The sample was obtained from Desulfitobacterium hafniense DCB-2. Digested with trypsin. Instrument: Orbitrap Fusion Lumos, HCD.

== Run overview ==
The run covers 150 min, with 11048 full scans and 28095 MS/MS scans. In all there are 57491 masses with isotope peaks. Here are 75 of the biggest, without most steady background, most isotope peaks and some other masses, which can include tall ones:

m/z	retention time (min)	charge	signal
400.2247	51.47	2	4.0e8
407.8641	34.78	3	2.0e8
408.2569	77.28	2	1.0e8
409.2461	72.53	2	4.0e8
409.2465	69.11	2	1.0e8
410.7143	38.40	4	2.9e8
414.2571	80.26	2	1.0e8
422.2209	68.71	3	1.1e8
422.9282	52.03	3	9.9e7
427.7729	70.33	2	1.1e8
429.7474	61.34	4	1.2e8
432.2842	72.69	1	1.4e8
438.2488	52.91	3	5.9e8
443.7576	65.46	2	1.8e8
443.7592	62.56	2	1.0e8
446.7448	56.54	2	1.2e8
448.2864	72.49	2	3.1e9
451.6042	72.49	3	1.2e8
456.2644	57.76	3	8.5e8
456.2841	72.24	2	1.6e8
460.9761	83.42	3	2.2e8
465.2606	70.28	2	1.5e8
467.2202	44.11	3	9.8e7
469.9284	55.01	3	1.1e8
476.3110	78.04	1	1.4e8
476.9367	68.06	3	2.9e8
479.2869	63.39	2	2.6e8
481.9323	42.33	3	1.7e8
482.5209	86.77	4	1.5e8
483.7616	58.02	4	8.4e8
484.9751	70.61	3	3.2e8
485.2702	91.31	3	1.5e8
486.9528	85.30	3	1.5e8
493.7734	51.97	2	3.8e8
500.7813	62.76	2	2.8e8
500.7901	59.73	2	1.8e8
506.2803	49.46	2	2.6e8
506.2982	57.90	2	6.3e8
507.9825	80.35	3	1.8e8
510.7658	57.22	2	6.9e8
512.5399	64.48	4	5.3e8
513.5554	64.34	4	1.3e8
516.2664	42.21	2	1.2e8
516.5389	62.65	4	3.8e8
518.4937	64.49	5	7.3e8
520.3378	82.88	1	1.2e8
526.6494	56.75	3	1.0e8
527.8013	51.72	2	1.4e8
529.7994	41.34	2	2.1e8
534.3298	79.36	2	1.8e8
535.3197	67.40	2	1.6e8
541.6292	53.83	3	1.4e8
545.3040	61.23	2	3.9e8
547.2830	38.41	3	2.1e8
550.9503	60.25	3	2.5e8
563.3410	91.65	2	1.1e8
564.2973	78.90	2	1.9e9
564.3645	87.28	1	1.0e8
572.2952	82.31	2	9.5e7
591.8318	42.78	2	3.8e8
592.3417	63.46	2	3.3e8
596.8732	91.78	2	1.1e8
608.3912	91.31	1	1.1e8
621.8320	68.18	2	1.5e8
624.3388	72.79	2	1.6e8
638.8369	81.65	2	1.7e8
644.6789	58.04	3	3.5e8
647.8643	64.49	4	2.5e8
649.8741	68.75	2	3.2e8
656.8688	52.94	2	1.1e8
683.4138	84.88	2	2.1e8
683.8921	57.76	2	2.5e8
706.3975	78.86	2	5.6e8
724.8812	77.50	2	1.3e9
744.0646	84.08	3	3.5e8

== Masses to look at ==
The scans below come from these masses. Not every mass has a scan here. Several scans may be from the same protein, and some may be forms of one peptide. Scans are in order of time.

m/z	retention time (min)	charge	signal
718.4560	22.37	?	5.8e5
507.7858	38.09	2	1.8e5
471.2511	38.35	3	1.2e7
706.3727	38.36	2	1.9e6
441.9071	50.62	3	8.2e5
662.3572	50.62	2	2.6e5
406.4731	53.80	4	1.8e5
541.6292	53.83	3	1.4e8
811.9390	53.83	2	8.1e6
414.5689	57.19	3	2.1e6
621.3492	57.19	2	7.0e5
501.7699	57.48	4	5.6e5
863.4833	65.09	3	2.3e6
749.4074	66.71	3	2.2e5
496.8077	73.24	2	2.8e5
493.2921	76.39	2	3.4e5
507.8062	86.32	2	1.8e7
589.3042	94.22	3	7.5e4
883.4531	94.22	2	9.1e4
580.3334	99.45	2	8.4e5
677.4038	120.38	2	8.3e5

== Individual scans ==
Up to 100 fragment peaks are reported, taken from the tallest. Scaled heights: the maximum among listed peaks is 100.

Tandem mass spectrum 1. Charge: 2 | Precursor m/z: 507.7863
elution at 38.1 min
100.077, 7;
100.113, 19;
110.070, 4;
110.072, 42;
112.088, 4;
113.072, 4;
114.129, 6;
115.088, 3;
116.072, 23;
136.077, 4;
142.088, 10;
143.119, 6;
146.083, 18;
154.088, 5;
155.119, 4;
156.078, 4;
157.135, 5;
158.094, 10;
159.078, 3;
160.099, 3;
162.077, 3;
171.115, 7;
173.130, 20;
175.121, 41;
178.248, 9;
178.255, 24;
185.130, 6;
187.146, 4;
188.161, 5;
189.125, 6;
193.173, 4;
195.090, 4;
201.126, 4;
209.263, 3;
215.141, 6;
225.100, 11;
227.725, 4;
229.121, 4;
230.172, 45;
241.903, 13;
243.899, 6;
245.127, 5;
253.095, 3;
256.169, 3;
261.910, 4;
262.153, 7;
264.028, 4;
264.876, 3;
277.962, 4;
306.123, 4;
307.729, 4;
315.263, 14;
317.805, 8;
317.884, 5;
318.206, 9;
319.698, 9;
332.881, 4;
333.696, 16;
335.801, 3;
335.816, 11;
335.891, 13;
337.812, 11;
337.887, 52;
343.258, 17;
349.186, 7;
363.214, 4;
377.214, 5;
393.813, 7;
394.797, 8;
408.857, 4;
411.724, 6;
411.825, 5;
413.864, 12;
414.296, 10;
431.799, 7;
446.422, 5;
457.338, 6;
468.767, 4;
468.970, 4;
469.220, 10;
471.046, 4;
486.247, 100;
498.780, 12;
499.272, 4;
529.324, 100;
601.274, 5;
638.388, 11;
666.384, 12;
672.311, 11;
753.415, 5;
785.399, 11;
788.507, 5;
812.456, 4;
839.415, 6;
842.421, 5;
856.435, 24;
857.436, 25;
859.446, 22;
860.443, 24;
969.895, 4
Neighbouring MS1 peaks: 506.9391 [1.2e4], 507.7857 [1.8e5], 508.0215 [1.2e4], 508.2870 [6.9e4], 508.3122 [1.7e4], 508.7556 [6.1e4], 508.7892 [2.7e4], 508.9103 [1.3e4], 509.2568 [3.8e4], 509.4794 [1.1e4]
What it could be:
  (+229.16)-LADHSSR: very high
Peak identities:
imm H	110.072
imm R-NH3	112.088
y1-NH3	158.094
y1	175.121
whole tag	230.172
y2-NH3	245.127
y2	262.153
a1	315.263
b4 2+	333.696
b1	343.258
y3	349.186
b5 2+	377.214
b6-H2O 2+	411.724
b2	414.296
y4-NH3	469.220
y4	486.247
parent-H2O 2+	498.780
parent-NH3 2+	499.272
b3	529.324
y5	601.274
a4	638.388
b4	666.384
y6	672.311
b5	753.415

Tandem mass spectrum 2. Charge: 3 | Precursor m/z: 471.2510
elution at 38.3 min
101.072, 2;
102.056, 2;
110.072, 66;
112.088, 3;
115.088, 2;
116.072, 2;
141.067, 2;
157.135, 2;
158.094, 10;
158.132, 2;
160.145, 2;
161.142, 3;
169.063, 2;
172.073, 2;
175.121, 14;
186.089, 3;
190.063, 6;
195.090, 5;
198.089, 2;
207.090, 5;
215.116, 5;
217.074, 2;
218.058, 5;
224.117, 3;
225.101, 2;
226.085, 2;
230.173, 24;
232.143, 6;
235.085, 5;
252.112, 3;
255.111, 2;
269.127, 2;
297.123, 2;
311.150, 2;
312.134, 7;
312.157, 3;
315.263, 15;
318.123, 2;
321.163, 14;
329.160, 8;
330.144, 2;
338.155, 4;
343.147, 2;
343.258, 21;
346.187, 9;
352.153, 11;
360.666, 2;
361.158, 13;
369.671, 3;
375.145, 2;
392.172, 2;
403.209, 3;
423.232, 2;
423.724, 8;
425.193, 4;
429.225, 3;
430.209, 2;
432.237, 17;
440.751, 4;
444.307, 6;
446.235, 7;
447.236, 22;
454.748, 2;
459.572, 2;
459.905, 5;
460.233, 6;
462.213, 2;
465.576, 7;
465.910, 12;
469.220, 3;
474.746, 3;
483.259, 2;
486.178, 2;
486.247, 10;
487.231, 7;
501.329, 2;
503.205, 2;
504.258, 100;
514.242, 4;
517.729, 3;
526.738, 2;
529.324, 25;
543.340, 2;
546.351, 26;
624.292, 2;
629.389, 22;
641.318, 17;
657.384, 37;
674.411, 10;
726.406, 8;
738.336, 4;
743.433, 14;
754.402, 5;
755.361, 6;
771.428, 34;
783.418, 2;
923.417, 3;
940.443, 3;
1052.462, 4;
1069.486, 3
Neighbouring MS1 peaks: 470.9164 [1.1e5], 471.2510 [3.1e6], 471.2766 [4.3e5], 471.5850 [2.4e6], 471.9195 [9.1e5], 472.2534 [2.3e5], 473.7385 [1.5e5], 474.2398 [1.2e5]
What it could be:
  (+229.16)-IEGQNHGTNGR: very high
Peak identities:
imm Q	101.072
imm E	102.056
imm H	110.072
imm R-NH3	112.088
y1-NH3	158.094
int NG	172.073
y1	175.121
int GQ	186.089
int HG	195.090
y2-NH3	215.116
int NH-CO	224.117
whole tag	230.173
y2	232.143
int NH	252.112
y6-H2O 2+	312.157
a1	315.263
y6 2+	321.163
y3-NH3	329.160
int GTNG	330.144
b1	343.258
y3	346.187
y7-NH3 2+	369.671
y4-H2O	429.225
y4-NH3	430.209
a2	444.307
b6-NH3 2+	446.235
y4	447.236
b6 2+	454.748
y9-NH3 2+	462.213
parent-NH3 3+	465.576
b7-NH3 2+	474.746
b7 2+	483.259
y5-H2O	486.247
y5-NH3	487.231
a3	501.329
y5	504.258
y10-NH3 2+	526.738
b3	529.324
y6-NH3	624.292
a4	629.389
y6	641.318
b4	657.384
y7-NH3	738.336
a5	743.433
b5-NH3	754.402
y7	755.361
b5	771.428
y9-NH3	923.417
y9	940.443
y10-NH3	1052.462
y10	1069.486

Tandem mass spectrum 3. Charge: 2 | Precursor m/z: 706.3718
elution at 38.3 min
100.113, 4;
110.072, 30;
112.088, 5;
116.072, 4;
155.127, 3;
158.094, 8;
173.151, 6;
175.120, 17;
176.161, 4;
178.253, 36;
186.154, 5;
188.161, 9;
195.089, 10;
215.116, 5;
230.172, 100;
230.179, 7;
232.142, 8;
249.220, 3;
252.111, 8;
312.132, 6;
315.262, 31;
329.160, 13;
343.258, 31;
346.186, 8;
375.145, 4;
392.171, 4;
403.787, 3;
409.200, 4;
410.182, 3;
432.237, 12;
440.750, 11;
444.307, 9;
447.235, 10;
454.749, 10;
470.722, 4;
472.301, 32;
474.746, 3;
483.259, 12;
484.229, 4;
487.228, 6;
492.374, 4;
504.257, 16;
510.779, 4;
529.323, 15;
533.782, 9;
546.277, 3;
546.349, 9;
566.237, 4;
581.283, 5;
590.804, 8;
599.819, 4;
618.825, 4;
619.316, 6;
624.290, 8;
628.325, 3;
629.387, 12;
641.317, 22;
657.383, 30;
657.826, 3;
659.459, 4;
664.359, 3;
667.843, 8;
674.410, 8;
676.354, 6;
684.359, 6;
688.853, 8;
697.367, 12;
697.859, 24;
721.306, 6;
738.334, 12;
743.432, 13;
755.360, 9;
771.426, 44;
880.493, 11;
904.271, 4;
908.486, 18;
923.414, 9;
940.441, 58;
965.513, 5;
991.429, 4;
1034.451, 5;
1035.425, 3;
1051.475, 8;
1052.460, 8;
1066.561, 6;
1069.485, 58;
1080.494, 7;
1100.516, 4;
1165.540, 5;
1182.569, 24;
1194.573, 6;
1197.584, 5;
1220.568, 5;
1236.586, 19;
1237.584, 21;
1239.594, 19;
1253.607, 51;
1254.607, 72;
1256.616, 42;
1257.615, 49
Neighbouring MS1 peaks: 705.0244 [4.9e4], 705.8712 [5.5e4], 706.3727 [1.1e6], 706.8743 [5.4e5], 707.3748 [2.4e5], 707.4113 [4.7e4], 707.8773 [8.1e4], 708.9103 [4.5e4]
Same neutral mass as scan 2, in a different charge state and at about the same time. Recurring here: scan 2's y2, y3, y4, y5, y6, y7, y9 and y10.
What it could be:
  (+229.16)-IEGQNHGTNGR: very high
Peak identities:
imm H	110.072
imm R-NH3	112.088
y1-NH3	158.094
y1	175.120
int HG	195.089
y2-NH3	215.116
whole tag	230.172
y2	232.142
int NH	252.111
a1	315.262
y3-NH3	329.160
b1	343.258
y3	346.186
int NHGT	410.182
a2	444.307
y4	447.235
b6 2+	454.749
y9 2+	470.722
b2	472.301
b7-NH3 2+	474.746
b7 2+	483.259
y5-NH3	487.228
y5	504.257
b3	529.323
b8 2+	533.782
b9 2+	590.804
b10 2+	619.316
y6-NH3	624.290
a4	629.387
y6	641.317
b4	657.383
parent-H2O 2+	697.367
parent-NH3 2+	697.859
y7-NH3	738.334
a5	743.432
y7	755.360
b5	771.426
a6	880.493
b6	908.486
y9-NH3	923.414
y9	940.441
b7	965.513
y10-H2O	1051.475
y10-NH3	1052.460
b8	1066.561
y10	1069.485

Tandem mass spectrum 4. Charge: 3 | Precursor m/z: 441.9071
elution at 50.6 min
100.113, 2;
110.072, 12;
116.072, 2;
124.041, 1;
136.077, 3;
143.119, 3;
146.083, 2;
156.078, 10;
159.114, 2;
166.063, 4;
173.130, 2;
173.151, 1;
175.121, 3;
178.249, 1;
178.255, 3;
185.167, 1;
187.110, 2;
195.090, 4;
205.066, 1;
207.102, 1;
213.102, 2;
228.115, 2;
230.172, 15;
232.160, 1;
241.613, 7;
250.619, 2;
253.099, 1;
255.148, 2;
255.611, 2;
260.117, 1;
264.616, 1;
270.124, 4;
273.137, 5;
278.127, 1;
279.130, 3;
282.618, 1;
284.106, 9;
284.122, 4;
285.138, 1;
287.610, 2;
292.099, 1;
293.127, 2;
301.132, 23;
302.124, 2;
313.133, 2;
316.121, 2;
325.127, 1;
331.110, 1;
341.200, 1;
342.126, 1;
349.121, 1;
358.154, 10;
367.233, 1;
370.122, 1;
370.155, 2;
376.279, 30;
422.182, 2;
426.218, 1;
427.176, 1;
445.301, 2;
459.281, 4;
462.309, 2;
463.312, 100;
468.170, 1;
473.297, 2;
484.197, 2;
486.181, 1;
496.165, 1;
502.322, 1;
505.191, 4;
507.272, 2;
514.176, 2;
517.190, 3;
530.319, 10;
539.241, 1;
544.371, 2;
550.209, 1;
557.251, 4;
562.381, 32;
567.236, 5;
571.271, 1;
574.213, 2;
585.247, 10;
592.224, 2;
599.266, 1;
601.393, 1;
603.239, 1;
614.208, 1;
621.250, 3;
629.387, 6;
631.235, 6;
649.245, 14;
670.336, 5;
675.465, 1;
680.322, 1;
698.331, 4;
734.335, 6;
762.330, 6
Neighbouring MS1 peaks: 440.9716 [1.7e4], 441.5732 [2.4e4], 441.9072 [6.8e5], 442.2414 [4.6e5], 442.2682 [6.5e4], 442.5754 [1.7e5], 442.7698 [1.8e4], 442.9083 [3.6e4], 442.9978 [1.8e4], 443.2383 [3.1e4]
What it could be:
  YHGM(+15.99)SGIVSK(+229.16): very high
Peak identities:
imm H	110.072
imm Y	136.077
int VS-CO	159.114
int VS	187.110
int HG	195.090
int GM(+15.99)	205.066
whole tag	230.172
y2 2+	232.160
b4 2+	253.099
a2	273.137
b5-H2O 2+	287.610
int GM(+15.99)S	292.099
b2	301.132
b6-H2O 2+	316.121
b6 2+	325.127
int HGM(+15.99)	342.126
int GM(+15.99)SG	349.121
b3	358.154
y1	376.279
y2-H2O	445.301
y2	463.312
b4	505.191
y3-H2O	544.371
y3	562.381
b5-H2O	574.213
b6-CH4SO	585.247
b5	592.224
a6	621.250
b6-H2O	631.235
b6	649.245
y4	675.465
b7-CH4SO	698.331
a7	734.335
b7	762.330

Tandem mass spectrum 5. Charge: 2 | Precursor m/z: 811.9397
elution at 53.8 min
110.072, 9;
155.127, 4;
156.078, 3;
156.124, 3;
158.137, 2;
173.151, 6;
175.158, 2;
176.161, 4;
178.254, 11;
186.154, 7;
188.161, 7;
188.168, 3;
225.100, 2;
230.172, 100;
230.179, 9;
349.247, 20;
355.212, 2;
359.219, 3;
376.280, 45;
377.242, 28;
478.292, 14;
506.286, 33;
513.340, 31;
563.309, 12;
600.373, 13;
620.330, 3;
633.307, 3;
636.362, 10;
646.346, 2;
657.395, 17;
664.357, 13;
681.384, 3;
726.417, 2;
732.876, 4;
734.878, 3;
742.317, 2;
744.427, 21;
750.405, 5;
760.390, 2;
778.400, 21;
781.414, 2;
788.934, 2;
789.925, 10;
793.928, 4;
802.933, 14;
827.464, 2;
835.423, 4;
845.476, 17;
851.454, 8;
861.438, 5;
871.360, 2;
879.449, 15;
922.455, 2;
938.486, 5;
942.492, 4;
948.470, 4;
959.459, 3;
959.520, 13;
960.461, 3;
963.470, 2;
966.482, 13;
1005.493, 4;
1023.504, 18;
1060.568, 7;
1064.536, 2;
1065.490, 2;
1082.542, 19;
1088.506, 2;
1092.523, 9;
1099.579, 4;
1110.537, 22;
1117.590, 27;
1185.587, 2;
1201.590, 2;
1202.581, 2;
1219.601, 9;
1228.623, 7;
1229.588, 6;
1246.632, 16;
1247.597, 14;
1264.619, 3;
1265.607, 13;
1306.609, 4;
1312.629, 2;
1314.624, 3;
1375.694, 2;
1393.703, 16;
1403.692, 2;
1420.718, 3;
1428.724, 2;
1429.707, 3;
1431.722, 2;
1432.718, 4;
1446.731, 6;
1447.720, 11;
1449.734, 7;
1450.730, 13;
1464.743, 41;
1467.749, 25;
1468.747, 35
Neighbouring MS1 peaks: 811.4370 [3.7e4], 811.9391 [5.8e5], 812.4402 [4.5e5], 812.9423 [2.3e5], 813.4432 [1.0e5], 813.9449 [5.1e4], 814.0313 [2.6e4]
What it could be:
  (+229.16)-FEGTNTSGSHK(+229.16): very high
Peak identities:
imm H	110.072
int SH	225.100
whole tag	230.172
a1	349.247
y1	376.280
b1	377.242
a2	478.292
b2	506.286
y2	513.340
b3	563.309
y3	600.373
a4	636.362
b4-H2O	646.346
y4	657.395
b4	664.357
y5-H2O	726.417
y5	744.427
a5	750.405
b5-H2O	760.390
b5	778.400
parent-H2O 2+	802.933
y6-H2O	827.464
y6	845.476
a6	851.454
b6-H2O	861.438
b6	879.449
a7	938.486
y7-NH3	942.492
b7-H2O	948.470
y7	959.520
b7	966.482
b8-H2O	1005.493
b8	1023.504
y8	1060.568
a9	1082.542
b9-H2O	1092.523
y9-H2O	1099.579
b9	1110.537
y9	1117.590
a10	1219.601
y10-H2O	1228.623
b10-H2O	1229.588
y10	1246.632
b10	1247.597

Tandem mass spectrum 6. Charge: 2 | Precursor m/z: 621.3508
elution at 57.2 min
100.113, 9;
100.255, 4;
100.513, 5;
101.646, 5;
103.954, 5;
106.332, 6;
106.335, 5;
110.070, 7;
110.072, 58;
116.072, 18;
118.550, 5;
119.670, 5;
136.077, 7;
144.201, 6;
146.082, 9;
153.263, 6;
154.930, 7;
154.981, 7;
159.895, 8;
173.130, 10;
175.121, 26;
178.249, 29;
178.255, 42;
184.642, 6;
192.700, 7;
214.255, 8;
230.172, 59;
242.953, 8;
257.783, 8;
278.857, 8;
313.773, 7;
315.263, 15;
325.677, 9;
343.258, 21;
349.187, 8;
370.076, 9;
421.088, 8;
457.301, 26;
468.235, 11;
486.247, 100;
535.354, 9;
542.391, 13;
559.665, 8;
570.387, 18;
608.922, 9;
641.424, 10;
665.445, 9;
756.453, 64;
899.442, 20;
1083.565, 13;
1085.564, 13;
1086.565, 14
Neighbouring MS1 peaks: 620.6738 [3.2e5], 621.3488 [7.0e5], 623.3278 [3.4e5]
Against scan 1, the neutral mass is about 227.13 Da heavier. Shared peaks include scan 1's b1, y1, y3 and y4. Moved by the same mass: that scan's b2 to 641.424 (b4 here), b3 to 756.453 (b5 here), y6 to 899.442 (y8 here).
What it could be:
  (+229.16)-INLADHSSR: very high
Peak identities:
imm H	110.072
y1	175.121
whole tag	230.172
a1	315.263
b1	343.258
y3	349.187
b2	457.301
y4-H2O	468.235
y4	486.247
a3	542.391
b3	570.387
b4	641.424
b5	756.453
y8	899.442

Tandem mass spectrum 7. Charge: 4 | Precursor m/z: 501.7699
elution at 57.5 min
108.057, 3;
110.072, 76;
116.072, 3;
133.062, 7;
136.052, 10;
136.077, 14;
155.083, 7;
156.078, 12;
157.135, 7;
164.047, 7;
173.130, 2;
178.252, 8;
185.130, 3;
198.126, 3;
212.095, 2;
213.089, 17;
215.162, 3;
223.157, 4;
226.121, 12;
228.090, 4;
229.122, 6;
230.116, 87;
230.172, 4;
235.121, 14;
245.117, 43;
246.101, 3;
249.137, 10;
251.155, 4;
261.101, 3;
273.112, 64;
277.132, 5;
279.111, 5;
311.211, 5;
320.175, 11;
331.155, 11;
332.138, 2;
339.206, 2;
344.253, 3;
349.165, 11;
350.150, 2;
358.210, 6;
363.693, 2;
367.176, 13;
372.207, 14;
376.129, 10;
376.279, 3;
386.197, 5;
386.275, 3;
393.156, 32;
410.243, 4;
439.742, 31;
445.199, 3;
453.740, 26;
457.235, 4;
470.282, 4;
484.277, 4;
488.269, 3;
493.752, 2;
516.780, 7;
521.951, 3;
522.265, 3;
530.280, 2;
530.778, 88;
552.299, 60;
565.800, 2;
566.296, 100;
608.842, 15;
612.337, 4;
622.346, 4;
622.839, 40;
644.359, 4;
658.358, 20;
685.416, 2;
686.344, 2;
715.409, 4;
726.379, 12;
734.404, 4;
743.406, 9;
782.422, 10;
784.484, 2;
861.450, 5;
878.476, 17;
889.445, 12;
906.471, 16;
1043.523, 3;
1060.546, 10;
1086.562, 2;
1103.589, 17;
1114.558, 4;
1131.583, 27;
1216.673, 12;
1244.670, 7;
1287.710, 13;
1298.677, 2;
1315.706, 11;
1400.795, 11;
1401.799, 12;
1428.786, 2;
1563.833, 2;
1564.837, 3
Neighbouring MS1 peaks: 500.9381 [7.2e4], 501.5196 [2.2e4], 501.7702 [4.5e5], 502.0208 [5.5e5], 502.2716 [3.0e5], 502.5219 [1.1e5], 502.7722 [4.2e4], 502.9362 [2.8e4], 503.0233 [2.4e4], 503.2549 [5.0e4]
What it could be: no reliable match

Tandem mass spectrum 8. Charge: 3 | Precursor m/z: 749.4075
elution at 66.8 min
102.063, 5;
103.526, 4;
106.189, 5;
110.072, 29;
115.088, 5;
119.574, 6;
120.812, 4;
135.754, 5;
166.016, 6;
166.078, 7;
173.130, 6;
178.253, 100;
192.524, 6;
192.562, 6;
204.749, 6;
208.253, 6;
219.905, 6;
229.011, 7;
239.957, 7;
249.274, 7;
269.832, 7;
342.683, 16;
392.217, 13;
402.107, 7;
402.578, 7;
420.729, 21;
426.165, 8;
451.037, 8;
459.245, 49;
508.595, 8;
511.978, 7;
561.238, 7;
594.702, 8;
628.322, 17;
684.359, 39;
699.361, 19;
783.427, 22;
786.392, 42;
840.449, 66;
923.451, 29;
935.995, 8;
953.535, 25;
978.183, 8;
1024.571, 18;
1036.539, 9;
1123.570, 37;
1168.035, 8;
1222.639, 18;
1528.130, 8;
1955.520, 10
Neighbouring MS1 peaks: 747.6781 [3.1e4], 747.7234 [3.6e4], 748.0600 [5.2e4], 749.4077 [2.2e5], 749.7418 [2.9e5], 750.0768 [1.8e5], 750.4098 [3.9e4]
What it could be:
  (+229.16)-DNPQVGLAVSLHSAHNTTR: very high
Peak identities:
imm H	110.072
b2	459.245
y5	628.322
b4	684.359
y6	699.361
b5	783.427
y7	786.392
b6	840.449
y8	923.451
b7	953.535
b8	1024.571
y9	1036.539
y10	1123.570
y11	1222.639

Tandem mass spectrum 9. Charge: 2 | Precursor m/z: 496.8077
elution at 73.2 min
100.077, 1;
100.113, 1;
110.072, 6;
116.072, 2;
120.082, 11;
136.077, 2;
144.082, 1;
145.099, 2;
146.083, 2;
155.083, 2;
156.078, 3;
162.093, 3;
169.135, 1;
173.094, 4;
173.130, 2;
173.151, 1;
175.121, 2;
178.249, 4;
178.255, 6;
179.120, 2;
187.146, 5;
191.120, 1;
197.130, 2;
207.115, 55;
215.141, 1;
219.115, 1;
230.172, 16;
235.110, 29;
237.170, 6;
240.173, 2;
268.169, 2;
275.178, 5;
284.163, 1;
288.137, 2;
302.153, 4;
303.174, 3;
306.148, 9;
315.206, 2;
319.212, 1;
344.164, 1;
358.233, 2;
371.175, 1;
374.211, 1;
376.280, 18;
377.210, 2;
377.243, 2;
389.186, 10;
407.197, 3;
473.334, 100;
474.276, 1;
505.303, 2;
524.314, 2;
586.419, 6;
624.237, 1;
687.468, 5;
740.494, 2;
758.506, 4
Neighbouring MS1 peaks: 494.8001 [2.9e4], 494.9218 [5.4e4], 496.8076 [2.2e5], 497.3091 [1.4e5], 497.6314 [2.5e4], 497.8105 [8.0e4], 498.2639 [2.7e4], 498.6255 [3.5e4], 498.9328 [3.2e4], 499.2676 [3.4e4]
What it could be:
  SFATLPK(+229.16): very high
Peak identities:
imm F	120.082
int AT-CO	145.099
int AT-H2O	155.083
int AT	173.094
int TL-CO	187.146
int FA-CO	191.120
int TL-H2O	197.130
a2	207.115
int TL	215.141
int FA	219.115
whole tag	230.172
b2	235.110
b3-H2O	288.137
b3	306.148
y1	376.280
b4-H2O	389.186
b4	407.197
y2	473.334
y3	586.419
y4	687.468
y5-H2O	740.494
y5	758.506

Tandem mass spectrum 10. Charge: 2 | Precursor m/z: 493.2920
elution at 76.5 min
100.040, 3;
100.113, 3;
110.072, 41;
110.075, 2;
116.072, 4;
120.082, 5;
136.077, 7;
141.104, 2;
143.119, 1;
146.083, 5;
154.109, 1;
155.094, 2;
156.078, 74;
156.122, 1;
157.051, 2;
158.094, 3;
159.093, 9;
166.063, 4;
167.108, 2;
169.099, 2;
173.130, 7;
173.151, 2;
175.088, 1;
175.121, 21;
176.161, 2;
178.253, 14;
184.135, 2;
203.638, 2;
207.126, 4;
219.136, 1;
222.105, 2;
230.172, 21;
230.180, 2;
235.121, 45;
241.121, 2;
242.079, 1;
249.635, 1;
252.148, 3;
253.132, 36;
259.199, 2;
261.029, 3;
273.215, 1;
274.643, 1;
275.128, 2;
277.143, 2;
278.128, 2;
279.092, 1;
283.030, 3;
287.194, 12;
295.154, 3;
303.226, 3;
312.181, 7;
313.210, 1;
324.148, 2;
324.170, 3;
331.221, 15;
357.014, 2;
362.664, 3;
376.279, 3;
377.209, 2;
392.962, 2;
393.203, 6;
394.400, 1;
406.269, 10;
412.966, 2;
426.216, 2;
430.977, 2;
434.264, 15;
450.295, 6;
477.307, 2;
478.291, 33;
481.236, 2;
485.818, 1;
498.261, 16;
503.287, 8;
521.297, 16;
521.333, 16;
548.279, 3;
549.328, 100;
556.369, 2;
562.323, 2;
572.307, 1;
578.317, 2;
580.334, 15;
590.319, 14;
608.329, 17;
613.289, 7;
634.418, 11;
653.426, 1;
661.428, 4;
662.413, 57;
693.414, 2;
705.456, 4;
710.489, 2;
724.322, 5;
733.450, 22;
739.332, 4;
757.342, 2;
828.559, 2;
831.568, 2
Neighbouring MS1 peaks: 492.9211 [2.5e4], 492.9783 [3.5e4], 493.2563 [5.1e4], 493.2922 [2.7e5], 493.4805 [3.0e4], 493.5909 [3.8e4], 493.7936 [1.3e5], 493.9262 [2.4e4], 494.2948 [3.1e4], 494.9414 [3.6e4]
What it could be:
  (+229.16)-TFAIAPH: high
Peak identities:
imm H	110.072
imm F	120.082
int AP-CO	141.104
y1	156.078
int AP	169.099
whole tag	230.172
y2-H2O	235.121
y2	253.132
a1	303.226
y3	324.170
b1	331.221
a2	450.295
b2	478.291
a3	521.333
b3	549.328
a4	634.418
b4	662.413
a5	705.456
b5	733.450

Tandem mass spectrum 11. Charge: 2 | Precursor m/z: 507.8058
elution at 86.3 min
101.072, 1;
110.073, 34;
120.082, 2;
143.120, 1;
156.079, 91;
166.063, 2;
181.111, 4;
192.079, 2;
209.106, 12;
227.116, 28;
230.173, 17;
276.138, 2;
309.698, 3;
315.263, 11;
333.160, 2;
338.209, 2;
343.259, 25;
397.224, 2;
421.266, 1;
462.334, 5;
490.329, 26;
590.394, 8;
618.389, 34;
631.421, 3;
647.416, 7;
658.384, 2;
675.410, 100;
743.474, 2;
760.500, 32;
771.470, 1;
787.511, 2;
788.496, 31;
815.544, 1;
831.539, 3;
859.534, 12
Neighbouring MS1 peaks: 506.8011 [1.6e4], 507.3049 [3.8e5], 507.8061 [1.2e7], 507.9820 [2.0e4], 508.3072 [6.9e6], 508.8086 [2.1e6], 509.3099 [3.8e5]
What it could be:
  (+229.16)-LFQGIAH: very high
Peak identities:
imm Q	101.072
imm H	110.073
imm F	120.082
y1	156.079
y2-H2O	209.106
y2	227.116
whole tag	230.173
int FQ	276.138
a1	315.263
int FQG	333.160
b1	343.259
y4	397.224
a2	462.334
b2	490.329
a3	590.394
b3	618.389
a4	647.416
b4-NH3	658.384
b4	675.410
a5	760.500
b5-NH3	771.470
b5	788.496
a6	831.539
b6	859.534

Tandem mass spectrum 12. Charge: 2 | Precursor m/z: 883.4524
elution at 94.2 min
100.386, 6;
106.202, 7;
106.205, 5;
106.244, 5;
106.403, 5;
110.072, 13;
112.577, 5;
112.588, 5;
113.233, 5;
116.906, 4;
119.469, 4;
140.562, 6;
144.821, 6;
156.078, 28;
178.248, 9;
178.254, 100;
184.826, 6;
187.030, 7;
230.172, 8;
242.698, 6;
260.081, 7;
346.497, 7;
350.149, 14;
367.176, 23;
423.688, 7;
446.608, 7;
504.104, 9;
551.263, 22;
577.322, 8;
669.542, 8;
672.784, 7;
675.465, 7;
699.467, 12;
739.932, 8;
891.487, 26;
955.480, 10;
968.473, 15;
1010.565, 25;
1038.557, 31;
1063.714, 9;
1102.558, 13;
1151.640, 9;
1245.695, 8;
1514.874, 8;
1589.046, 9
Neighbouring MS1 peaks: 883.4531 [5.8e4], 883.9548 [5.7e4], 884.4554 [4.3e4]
What it could be:
  (+229.16)-M(+15.99)YTLGSGFIPSPNH: moderate
Peak identities:
imm H	110.072
y1	156.078
whole tag	230.172
y3-NH3	350.149
y3	367.176
y5	551.263
b3-CH4SO	577.322
b7-CH4SO	891.487
b7	955.480
b8-CH4SO	1038.557
b8	1102.558
b9-CH4SO	1151.640

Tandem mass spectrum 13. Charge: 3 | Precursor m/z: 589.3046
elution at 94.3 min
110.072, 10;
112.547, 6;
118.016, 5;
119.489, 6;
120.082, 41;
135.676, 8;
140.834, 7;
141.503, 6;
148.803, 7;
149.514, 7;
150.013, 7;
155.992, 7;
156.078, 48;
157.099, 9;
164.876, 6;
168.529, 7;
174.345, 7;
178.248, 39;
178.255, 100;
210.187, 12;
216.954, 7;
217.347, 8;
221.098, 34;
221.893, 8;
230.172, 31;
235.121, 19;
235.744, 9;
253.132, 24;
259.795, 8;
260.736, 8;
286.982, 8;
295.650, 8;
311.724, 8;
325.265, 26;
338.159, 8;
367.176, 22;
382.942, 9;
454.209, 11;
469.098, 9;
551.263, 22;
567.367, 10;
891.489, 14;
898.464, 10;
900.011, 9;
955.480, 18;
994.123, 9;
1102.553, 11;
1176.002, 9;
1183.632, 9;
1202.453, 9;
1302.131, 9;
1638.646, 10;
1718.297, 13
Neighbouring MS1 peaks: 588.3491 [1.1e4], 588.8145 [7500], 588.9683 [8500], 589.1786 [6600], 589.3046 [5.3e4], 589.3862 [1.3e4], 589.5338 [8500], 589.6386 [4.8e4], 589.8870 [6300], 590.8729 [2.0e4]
What it could be:
  (+229.16)-M(+15.99)YTLGSGFIPSPNH: high
  (+229.16)-M(+15.99)YTLGSGFIPSNPH: very low
Peak identities under the best match:
imm H	110.072
imm F	120.082
y1	156.078
whole tag	230.172
y3	367.176
y4	454.209
y5	551.263
b7-CH4SO	891.489
b6	898.464
b7	955.480
b8	1102.553

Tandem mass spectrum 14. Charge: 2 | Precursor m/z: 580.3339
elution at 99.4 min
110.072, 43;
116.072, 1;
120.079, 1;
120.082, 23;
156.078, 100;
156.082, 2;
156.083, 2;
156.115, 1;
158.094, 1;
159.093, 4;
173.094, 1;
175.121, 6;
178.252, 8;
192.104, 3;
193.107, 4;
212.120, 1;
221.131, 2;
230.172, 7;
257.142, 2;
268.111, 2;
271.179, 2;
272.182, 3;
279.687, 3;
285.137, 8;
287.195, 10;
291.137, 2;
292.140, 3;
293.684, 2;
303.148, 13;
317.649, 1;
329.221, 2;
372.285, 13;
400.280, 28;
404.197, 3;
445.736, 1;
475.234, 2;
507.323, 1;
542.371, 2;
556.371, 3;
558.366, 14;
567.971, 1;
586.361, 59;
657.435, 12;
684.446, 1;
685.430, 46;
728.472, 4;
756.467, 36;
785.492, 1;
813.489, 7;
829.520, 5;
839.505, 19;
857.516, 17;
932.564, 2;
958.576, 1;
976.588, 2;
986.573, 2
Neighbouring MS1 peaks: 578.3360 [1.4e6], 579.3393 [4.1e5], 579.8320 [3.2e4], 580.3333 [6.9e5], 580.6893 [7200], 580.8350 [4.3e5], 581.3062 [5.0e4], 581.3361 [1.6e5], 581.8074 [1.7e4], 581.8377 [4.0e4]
What it could be:
  (+229.16)-GLWVATFH: very high
Peak identities:
imm H	110.072
imm F	120.082
y1	156.078
imm W	159.093
int AT	173.094
whole tag	230.172
y2-H2O	285.137
b1	287.195
y2	303.148
a2	372.285
b2	400.280
y3	404.197
y4	475.234
a3	558.366
b3	586.361
a4	657.435
b4	685.430
a5	728.472
b5	756.467
a6	829.520
b6-H2O	839.505
b6	857.516
b7-H2O	986.573

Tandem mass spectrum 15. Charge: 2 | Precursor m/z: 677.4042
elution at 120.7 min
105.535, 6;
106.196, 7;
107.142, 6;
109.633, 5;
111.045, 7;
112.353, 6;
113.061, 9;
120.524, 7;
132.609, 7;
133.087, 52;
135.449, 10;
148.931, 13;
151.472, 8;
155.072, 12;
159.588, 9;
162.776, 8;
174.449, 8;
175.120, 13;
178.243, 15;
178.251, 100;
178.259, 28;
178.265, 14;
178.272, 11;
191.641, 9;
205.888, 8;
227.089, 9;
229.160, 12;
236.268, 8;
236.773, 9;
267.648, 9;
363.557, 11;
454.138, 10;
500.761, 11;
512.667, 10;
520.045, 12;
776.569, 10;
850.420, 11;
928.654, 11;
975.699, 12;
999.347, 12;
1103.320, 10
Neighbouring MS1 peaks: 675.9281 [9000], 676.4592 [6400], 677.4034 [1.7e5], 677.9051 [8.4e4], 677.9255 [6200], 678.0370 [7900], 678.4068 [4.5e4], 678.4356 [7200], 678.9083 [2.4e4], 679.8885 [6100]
What it could be: no peptide assigned

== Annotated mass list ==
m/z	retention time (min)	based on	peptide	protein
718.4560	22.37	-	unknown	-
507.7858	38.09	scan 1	(+229.16)-LADHSSR	Methyl-accepting chemotaxis sensory transducer (B8FVG5)
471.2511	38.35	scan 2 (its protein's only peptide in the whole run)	(+229.16)-IEGQNHGTNGR	Radical SAM domain protein (B8FTT9) (rests on one peptide)
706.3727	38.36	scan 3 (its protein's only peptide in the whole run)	(+229.16)-IEGQNHGTNGR	Radical SAM domain protein (B8FTT9) (rests on one peptide)
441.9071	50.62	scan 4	YHGM(+15.99)SGIVSK(+229.16)	tryptophan synthase (B8FX38)
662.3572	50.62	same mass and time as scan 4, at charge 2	YHGM(+15.99)SGIVSK(+229.16)	tryptophan synthase (B8FX38)
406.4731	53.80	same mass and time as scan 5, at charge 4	(+229.16)-FEGTNTSGSHK(+229.16)	tryptophan synthase (B8FX38)
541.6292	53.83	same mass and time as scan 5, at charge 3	(+229.16)-FEGTNTSGSHK(+229.16)	tryptophan synthase (B8FX38)
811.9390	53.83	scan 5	(+229.16)-FEGTNTSGSHK(+229.16)	tryptophan synthase (B8FX38)
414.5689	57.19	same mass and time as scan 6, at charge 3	(+229.16)-INLADHSSR	Methyl-accepting chemotaxis sensory transducer (B8FVG5)
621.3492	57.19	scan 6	(+229.16)-INLADHSSR	Methyl-accepting chemotaxis sensory transducer (B8FVG5)
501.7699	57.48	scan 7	unknown	-
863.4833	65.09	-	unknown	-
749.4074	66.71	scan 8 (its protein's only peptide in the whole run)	(+229.16)-DNPQVGLAVSLHSAHNTTR	rlmN (rests on one peptide)
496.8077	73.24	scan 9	SFATLPK(+229.16)	tryptophan synthase (B8FX38)
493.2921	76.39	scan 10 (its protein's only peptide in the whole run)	(+229.16)-TFAIAPH	Nitrite and sulphite reductase 4Fe-4S region (B8FZY6) (rests on one peptide)
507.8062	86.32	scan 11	(+229.16)-LFQGIAH	Glyoxalase/bleomycin resistance protein/dioxygenase (B8G272)
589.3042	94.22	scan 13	(+229.16)-M(+15.99)YTLGSGFIPSPNH	tryptophan synthase (B8FX38)
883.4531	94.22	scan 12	(+229.16)-M(+15.99)YTLGSGFIPSPNH (uncertain)	tryptophan synthase (B8FX38), if the peptide is right
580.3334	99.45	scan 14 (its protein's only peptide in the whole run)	(+229.16)-GLWVATFH	ATP-dependent DNA helicase (B8FP41) (rests on one peptide)
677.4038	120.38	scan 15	unknown	-

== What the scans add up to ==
- Scans 1 and 6: 2 peptides of Methyl-accepting chemotaxis sensory transducer (Dhaf_4362, B8FVG5). These scans cover residues 208-216 of its 445 residues.
- Scans 4, 5, 9 and 13: 4 peptides of tryptophan synthase (Dhaf_0861, B8FX38). These scans cover residues 105-115, 324-337, 343-352 and 447-453 of its 455 residues. Scan 12 may belong here too.